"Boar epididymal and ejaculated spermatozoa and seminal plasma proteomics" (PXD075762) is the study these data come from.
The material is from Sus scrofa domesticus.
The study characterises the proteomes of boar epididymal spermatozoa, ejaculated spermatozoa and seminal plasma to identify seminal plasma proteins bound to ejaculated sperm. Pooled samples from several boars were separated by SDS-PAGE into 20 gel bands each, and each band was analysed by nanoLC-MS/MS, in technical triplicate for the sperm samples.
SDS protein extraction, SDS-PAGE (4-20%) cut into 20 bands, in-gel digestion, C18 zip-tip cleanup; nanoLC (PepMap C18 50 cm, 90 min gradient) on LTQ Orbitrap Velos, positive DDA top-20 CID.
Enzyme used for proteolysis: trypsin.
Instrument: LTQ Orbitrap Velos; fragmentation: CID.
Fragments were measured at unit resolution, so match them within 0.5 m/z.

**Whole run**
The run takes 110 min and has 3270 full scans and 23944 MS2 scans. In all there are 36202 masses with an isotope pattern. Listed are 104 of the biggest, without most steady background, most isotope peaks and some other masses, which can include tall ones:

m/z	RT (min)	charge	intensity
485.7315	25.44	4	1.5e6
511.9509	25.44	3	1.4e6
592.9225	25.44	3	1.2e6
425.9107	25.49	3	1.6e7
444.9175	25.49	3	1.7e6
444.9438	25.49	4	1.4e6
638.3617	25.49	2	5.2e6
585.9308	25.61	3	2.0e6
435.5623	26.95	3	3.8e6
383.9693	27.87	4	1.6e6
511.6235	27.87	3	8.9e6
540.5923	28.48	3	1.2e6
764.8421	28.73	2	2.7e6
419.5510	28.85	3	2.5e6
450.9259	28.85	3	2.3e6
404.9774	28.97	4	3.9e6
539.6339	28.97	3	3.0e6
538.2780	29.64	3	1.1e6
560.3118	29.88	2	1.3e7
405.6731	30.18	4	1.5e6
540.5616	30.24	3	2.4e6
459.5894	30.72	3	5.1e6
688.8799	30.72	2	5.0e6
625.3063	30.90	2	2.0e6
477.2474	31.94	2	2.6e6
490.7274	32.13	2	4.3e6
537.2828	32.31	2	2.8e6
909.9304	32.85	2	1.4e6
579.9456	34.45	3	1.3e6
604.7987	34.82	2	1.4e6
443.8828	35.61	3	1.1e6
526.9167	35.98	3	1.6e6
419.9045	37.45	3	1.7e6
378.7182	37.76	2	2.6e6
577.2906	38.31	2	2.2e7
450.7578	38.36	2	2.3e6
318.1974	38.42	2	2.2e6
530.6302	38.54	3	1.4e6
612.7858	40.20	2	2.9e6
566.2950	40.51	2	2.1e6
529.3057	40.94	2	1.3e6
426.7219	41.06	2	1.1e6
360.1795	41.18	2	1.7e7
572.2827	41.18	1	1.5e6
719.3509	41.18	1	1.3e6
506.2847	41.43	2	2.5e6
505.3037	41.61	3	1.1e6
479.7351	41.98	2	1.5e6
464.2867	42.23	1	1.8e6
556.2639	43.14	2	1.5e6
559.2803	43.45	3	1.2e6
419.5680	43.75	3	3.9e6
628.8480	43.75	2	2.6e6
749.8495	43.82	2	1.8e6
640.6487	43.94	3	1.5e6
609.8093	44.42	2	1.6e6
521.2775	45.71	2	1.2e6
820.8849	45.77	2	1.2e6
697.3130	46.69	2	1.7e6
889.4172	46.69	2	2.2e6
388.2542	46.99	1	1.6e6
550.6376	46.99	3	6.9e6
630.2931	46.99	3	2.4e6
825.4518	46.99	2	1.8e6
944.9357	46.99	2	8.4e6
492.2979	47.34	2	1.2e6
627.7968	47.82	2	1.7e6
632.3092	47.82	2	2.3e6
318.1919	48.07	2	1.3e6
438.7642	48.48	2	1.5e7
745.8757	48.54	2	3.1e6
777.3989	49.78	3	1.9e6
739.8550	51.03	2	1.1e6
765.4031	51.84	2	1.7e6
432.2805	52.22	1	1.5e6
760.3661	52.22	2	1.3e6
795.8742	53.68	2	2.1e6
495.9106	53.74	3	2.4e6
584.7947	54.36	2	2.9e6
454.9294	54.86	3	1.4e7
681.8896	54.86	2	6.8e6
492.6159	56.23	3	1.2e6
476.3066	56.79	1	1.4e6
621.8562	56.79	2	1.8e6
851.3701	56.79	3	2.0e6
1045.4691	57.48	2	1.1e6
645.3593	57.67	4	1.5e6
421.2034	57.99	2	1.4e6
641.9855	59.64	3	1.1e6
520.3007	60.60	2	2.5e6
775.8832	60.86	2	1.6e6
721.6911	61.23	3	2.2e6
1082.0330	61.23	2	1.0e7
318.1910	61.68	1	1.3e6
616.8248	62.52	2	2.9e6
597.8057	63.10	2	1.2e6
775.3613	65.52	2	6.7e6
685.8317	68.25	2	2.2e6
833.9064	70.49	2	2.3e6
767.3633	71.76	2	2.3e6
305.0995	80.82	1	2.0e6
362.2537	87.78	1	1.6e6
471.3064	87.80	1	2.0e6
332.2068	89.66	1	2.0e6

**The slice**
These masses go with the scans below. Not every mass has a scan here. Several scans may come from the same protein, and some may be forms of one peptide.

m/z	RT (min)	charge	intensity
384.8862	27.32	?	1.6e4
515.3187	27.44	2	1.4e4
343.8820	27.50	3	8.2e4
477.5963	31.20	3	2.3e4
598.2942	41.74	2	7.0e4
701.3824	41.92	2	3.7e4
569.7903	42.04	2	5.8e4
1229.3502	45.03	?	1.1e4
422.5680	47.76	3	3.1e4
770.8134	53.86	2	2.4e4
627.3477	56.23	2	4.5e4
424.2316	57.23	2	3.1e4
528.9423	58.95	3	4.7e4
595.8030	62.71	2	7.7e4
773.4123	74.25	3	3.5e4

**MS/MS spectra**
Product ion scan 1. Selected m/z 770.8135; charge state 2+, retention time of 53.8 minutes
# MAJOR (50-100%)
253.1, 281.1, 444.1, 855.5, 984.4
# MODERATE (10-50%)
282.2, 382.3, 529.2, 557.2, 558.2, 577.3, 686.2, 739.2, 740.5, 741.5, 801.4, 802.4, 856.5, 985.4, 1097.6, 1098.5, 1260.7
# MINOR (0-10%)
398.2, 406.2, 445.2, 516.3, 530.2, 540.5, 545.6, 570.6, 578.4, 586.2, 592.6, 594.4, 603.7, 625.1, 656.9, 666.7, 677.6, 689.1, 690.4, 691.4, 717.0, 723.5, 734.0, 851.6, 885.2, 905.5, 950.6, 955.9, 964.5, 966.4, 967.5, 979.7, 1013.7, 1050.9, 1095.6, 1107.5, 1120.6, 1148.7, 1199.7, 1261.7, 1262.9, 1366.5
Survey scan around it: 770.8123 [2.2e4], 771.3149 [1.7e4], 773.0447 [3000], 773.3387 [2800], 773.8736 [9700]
Annotated peaks: 253.1 = a2; 281.1 = b2; 444.1 = b3; 445.2 = b3 M+1; 529.2 = a4; 557.2 = b4; 558.2 = b4 M+1; 577.3 = y4; 686.2 = b5; 690.4 = y10-18^2; 723.5 = y5-17; 740.5 = y5; 801.4 = b6; 855.5 = y6; 856.5 = y6 M+1; 964.5 = b7; 966.4 = y7-18; 967.5 = y7-17; 984.4 = y7; 985.4 = y7 M+1; 1097.6 = y8; 1098.5 = y8 M+1; 1260.7 = y9; 1261.7 = y9 M+1; 1366.5 = b10
Interpretation: C[Pyro-carbamidomethyl]HYIEDYC[Carbamidomethyl]LER
Match confidence: leaning, 75%
Alternative assignments: none in contention

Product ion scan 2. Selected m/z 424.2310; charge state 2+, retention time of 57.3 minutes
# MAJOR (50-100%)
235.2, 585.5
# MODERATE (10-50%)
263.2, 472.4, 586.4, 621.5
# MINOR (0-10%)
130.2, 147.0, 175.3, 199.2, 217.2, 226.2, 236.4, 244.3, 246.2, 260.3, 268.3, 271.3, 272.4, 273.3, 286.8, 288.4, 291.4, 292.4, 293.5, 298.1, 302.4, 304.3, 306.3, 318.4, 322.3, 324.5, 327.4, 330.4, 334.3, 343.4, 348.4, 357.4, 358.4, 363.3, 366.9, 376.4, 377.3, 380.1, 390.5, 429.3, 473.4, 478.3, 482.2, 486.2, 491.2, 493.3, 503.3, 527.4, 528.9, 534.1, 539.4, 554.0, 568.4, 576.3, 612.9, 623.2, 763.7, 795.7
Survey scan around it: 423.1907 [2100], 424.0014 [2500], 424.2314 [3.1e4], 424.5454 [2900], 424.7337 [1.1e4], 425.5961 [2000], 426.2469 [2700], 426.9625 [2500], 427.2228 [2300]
Annotated peaks: 226.2 = y2-18; 235.2 = a2; 244.3 = y2; 263.2 = b2; 357.4 = y3; 472.4 = y4; 585.5 = y5
Interpretation: DFIDIPK
Match confidence: confident, 99%
Alternative assignments: none in contention

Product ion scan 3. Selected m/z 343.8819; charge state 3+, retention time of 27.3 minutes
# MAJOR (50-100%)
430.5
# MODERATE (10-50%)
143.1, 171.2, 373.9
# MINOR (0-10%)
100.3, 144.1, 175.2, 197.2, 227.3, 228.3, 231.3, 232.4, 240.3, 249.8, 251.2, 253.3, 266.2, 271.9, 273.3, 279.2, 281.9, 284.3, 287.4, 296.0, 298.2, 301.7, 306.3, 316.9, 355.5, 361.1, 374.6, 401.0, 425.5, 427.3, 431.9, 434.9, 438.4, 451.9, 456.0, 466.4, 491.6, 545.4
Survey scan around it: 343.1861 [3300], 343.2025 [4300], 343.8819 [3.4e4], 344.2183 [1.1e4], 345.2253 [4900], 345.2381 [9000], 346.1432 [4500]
Annotated peaks: 143.1 = a2; 171.2 = b2; 281.9 = y4^2; 284.3 = b3; 355.5 = b4; 373.9 = y6^2; 425.5 = y3; 430.5 = y7^2
Interpretation: GIIALHHLR
Match confidence: confident, 99%
Alternative assignments: none in contention

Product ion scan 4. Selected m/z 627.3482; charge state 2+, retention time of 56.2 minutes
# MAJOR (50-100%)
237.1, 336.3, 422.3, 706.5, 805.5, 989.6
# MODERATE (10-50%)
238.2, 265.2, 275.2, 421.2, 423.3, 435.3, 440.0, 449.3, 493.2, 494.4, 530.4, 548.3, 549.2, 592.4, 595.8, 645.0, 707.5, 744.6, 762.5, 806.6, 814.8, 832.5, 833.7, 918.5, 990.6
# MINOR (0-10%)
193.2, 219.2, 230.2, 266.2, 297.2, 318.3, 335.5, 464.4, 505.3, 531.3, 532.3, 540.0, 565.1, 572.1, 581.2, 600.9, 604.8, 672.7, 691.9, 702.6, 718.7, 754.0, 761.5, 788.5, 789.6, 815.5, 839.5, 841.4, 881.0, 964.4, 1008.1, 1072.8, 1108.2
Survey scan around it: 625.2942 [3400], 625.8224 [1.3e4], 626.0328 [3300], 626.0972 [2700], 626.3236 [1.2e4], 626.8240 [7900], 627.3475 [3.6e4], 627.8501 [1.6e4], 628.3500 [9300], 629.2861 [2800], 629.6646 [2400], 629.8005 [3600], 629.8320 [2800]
Annotated peaks: 237.1 = a2; 265.2 = b2; 275.2 = y2; 336.3 = b3; 421.2 = a4; 422.3 = y3; 423.3 = y3 M+1; 449.3 = b4; 493.2 = y4; 494.4 = y4 M+1; 530.4 = b5-18; 531.3 = b5-18 M+1; 548.3 = b5; 592.4 = y5; 706.5 = y6; 707.5 = y6 M+1; 761.5 = b7; 788.5 = y7-17; 805.5 = y7; 806.6 = y7 M+1; 832.5 = b8; 918.5 = y8; 989.6 = y9; 990.6 = y9 M+1
Interpretation: TYAIVNVAFQK
Match confidence: confident, 99%
Alternative assignments: none in contention

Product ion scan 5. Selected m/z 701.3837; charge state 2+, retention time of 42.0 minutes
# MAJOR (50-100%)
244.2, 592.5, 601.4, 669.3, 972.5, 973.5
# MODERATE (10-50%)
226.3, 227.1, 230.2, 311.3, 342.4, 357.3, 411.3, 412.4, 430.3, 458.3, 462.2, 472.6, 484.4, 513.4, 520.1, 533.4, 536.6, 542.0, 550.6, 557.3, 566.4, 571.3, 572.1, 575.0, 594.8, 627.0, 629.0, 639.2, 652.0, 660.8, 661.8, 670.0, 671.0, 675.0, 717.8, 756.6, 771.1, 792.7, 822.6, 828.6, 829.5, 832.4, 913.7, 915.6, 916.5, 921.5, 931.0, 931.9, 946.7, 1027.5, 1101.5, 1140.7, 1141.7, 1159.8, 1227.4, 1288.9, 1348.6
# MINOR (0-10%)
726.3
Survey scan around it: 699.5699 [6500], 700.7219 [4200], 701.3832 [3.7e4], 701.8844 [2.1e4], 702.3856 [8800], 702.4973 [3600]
Annotated peaks: 244.2 = y2; 357.3 = y3; 430.3 = b4; 458.3 = y4; 557.3 = b6-17; 571.3 = y5; 592.5 = y11-18^2; 601.4 = y11^2; 828.6 = y7; 829.5 = y7 M+1; 915.6 = y8; 916.5 = y8 M+1; 972.5 = y9; 973.5 = y9 M+1; 1027.5 = b10-18
Interpretation: LSTQGSQELTLPK
Match confidence: confident, 99%
Alternative assignments: none in contention

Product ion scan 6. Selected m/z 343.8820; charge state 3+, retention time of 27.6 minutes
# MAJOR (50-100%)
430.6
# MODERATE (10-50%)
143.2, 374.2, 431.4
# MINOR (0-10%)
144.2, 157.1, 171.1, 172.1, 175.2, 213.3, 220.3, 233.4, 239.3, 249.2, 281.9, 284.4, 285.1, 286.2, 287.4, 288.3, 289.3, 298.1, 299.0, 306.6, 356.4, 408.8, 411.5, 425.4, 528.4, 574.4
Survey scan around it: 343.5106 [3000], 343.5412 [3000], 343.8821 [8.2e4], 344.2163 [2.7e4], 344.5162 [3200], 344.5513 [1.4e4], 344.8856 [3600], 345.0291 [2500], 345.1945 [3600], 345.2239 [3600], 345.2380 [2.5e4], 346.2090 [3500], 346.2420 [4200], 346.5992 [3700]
Same precursor as scan 3 and at about the same time. Shared peaks include that scan's b2, b3, y4^2, y6^2 and y7^2.
Annotated peaks: 143.2 = a2; 171.1 = b2; 281.9 = y4^2; 284.4 = b3; 287.4 = y7^3; 374.2 = y6^2; 430.6 = y7^2
Interpretation: GIIALHHLR
Match confidence: confident, 99%
Alternative assignments: none in contention

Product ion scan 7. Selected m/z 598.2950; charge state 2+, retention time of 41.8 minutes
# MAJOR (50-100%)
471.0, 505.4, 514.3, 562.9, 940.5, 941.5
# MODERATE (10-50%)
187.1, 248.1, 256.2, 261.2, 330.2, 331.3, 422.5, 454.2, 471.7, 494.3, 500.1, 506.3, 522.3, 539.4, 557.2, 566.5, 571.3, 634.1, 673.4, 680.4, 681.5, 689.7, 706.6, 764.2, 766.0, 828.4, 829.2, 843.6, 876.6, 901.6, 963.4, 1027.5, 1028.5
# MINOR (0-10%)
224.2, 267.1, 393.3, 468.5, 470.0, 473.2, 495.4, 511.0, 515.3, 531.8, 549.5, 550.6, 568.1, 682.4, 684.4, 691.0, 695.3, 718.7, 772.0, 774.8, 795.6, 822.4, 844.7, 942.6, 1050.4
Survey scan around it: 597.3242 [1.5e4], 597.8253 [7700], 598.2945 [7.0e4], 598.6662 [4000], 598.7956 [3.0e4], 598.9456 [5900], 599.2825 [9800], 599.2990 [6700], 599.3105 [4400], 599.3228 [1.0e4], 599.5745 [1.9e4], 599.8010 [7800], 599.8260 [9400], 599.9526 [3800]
Annotated peaks: 256.2 = b3; 393.3 = y3; 422.5 = y6^2; 471.0 = y7^2; 494.3 = y4; 495.4 = y4 M+1; 505.4 = y8-18^2; 514.3 = y8^2; 562.9 = y9^2; 680.4 = y5; 681.5 = y5 M+1; 684.4 = b6-18; 940.5 = y7; 941.5 = y7 M+1; 1027.5 = y8; 1028.5 = y8 M+1
Interpretation: APSPYWTM[Oxidation]VK
Match confidence: confident, 99%
Alternative assignments: none in contention

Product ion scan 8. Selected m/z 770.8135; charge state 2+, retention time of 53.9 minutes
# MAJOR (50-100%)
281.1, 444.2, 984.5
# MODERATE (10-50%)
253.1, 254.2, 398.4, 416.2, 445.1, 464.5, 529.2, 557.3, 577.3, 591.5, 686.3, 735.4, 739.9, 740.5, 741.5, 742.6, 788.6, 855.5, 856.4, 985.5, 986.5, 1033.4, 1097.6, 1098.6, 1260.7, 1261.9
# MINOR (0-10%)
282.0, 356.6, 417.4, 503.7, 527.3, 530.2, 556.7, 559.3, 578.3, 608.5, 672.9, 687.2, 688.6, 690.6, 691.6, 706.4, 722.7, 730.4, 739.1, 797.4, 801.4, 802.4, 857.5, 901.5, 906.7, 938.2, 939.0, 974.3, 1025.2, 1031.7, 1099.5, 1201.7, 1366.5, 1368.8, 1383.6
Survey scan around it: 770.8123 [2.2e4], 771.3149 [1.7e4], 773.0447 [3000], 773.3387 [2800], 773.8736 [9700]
Annotated peaks: 253.1 = a2; 281.1 = b2; 416.2 = a3; 417.4 = y3; 444.2 = b3; 445.1 = b3 M+1; 557.3 = b4; 559.3 = y4-18; 577.3 = y4; 578.3 = y4 M+1; 686.3 = b5; 687.2 = b5 M+1; 740.5 = y5; 801.4 = b6; 855.5 = y6; 856.4 = y6 M+1; 984.5 = y7; 985.5 = y7 M+1; 1097.6 = y8; 1260.7 = y9; 1261.9 = y9 M+1; 1366.5 = b10
Interpretation: C[Pyro-carbamidomethyl]HYIEDYC[Carbamidomethyl]LER
Match confidence: leaning, 75%
Alternative assignments: none in contention

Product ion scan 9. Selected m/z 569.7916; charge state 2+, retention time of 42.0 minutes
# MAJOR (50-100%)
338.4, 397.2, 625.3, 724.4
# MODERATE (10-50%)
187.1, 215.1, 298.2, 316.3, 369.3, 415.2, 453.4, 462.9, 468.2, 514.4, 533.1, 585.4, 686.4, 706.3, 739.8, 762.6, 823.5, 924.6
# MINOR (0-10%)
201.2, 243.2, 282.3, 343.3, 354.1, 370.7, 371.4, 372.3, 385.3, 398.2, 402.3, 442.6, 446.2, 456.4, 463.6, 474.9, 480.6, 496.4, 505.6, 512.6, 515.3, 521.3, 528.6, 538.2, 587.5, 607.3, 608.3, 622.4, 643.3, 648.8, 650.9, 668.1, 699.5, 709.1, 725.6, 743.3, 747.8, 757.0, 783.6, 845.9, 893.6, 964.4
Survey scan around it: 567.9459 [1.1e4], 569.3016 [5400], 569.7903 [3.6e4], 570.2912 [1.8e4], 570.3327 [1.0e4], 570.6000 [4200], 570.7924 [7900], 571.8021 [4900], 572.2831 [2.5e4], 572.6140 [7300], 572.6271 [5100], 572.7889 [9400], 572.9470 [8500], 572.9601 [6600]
Annotated peaks: 187.1 = a2; 215.1 = b2; 298.2 = b3-18; 316.3 = b3; 338.4 = y2; 397.2 = b4-18; 415.2 = b4; 462.9 = y8^2; 496.4 = b5-18; 514.4 = b5; 515.3 = b5 M+1; 585.4 = b6; 607.3 = y5-18; 608.3 = y5-17; 625.3 = y5; 686.4 = b7; 724.4 = y6; 725.6 = y6 M+1; 823.5 = y7; 924.6 = y8; 964.4 = b9
Interpretation: DVTVVATDYR
Match confidence: confident, 99%
Alternative assignments: none in contention

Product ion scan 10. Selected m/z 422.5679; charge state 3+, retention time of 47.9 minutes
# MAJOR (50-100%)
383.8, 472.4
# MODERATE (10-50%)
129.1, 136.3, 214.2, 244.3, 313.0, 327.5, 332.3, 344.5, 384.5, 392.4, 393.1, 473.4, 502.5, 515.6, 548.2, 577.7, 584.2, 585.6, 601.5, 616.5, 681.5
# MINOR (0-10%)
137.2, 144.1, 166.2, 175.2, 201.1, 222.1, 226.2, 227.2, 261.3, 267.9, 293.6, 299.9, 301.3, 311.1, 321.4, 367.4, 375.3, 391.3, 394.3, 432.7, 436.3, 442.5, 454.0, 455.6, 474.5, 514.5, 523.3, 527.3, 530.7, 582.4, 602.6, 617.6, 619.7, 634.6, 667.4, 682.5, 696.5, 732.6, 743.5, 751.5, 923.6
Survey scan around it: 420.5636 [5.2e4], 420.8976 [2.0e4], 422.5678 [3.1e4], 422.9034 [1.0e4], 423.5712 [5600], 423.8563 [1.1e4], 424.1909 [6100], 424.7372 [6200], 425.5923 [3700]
Relative to scan 2, the neutral mass is about 418.23 Da heavier. Recurring here: scan 2's y2, y4 and y5. Moved by the same mass: that scan's b2 to 681.5 (b5 here).
Annotated peaks: 136.3 = imm Y; 226.2 = y2-18; 244.3 = y2; 267.9 = b4^2; 293.6 = y5^2; 332.3 = b5-18^2; 383.8 = y9-18^3; 391.3 = a3; 455.6 = b7^2; 472.4 = y4; 473.4 = y4 M+1; 502.5 = y8^2; 584.2 = y9^2; 585.6 = y5; 681.5 = b5; 682.5 = b5 M+1; 732.6 = y6
Interpretation: VYRDFIDIPK
Match confidence: confident, 99%
Alternative assignments: none in contention

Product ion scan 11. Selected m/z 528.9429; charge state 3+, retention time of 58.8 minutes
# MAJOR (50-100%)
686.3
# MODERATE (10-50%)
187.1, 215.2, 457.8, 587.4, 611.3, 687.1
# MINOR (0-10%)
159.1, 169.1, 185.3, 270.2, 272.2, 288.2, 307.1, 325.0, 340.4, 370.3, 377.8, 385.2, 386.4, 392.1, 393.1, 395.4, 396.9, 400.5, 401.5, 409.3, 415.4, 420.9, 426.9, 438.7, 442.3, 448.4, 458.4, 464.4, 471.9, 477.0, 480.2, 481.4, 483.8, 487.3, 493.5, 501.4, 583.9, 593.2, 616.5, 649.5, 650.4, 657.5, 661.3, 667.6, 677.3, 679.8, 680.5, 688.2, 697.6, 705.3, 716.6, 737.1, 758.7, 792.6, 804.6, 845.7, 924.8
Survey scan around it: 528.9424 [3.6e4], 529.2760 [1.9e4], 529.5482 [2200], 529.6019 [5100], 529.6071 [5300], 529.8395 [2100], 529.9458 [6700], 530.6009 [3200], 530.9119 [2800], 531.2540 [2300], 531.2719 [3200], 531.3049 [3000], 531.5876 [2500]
Annotated peaks: 159.1 = imm W; 187.1 = a2; 215.2 = b2; 272.2 = b3; 288.2 = y2; 401.5 = y3; 457.8 = y12^3; 587.4 = y4; 657.5 = y11^2; 686.3 = y12^2; 716.6 = y5
Interpretation: DVGPDRAASEWLLR
Match confidence: confident, 98%
Alternative assignments: none in contention

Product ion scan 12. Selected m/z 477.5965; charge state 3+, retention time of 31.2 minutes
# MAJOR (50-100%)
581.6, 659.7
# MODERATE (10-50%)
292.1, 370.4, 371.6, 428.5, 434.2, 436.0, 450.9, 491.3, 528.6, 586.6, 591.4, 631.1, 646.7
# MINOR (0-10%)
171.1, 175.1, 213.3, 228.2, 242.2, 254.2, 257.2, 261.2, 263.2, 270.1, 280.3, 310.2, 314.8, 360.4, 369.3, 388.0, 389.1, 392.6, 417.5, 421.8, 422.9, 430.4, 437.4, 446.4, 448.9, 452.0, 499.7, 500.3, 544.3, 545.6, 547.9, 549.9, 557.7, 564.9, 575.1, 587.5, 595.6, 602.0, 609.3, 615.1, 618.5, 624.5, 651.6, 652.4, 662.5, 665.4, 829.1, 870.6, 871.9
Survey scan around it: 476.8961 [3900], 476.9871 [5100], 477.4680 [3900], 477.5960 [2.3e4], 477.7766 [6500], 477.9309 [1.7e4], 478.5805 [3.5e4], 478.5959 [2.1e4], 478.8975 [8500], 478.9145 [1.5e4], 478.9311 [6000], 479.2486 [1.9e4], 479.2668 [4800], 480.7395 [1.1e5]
Annotated peaks: 171.1 = b2; 175.1 = y1; 242.2 = a3; 417.5 = y3; 434.2 = y11-18^3 or b8-18^2; 436.0 = y7^2; 581.6 = y9^2; 631.1 = y10^2; 659.7 = y11^2 or y5; 870.6 = y7
Interpretation: LGVYQPNIENKR
Match confidence: fairly confident, 90%
Alternative assignments: none in contention

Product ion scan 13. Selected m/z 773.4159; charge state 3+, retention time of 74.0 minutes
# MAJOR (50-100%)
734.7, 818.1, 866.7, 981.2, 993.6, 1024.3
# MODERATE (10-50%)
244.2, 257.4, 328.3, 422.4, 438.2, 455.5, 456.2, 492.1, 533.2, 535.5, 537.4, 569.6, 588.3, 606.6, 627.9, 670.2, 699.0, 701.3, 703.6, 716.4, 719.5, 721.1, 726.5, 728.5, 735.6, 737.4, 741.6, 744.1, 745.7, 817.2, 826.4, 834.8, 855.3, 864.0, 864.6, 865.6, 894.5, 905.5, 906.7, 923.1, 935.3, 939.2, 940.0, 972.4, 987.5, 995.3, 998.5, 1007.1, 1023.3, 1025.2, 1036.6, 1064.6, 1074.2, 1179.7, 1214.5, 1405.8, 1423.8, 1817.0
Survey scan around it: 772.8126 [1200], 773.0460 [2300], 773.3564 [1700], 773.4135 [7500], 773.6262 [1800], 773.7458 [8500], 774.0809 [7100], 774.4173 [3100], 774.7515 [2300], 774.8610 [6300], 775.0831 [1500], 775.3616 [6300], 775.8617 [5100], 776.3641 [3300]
Annotated peaks: 257.4 = y2-18; 422.4 = y3; 456.2 = b5-17; 533.2 = y9^2; 535.5 = y4; 606.6 = y5; 627.9 = b12^2; 864.6 = y7; 866.7 = y15^2; 894.5 = b9-18; 940.0 = b18-18^2; 981.2 = y17^2; 993.6 = y8; 1064.6 = y9; 1074.2 = y19^2; 1179.7 = y10
Interpretation: NGVSDIVKVNLN[Deamidated]AEEEALFKK
Match confidence: leaning, 65%
Alternative assignments: N[Deamidated]GVSDIVKVNLNAEEEALFKK - doubtful, 15%; NGVSDIVKVN[Deamidated]LNAEEEALFKK - doubtful, 10%
Positional isomers that this scan does not fully resolve.

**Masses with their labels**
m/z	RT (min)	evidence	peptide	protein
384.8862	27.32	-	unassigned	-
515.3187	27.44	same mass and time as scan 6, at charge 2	GIIALHHLR	DMAC2L
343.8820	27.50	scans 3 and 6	GIIALHHLR	DMAC2L
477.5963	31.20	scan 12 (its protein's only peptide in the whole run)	LGVYQPNIENKR	Peptidase S1 domain-containing protein (A0A4X1V2T4) (rests on one peptide)
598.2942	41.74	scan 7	APSPYWTM[Oxidation]VK	PDZD9
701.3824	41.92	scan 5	LSTQGSQELTLPK	Cytosolic 5'-nucleotidase 1B (A0A4X1U7R5)
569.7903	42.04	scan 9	DVTVVATDYR	Lipocalin/cytosolic fatty-acid binding domain-containing protein (A0A8D1IWR7)
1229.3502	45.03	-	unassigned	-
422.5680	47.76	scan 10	VYRDFIDIPK	PDZD9
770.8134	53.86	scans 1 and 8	C[Pyro-carbamidomethyl]HYIEDYC[Carbamidomethyl]LER (uncertain)	DMAC2L, if the peptide is right
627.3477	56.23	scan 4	TYAIVNVAFQK	Lipocalin/cytosolic fatty-acid binding domain-containing protein (A0A8D1IWR7)
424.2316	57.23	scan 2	DFIDIPK	PDZD9
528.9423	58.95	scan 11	DVGPDRAASEWLLR	DMAC2L
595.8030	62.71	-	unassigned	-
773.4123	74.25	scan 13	NGVSDIVKVNLN[Deamidated]AEEEALFKK (site uncertain)	LDHC

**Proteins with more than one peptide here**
- Scans 2, 7 and 10: 3 peptides of PDZ domain containing 9 (PDZD9, I3LN27). These scans cover residues 106-115 and 217-226 of its 263 residues.
- Scans 3, 6 and 11: 2 peptides of ATP synthase subunit s, mitochondrial (DMAC2L, A0A4X1SG93). These scans cover residues 91-104 and 202-210 of its 247 residues. Scans 1 and 8 may belong here too.
- Scans 4 and 9: 2 peptides of Lipocalin/cytosolic fatty-acid binding domain-containing protein (A0A8D1IWR7). These scans cover residues 107-127 of its 180 residues.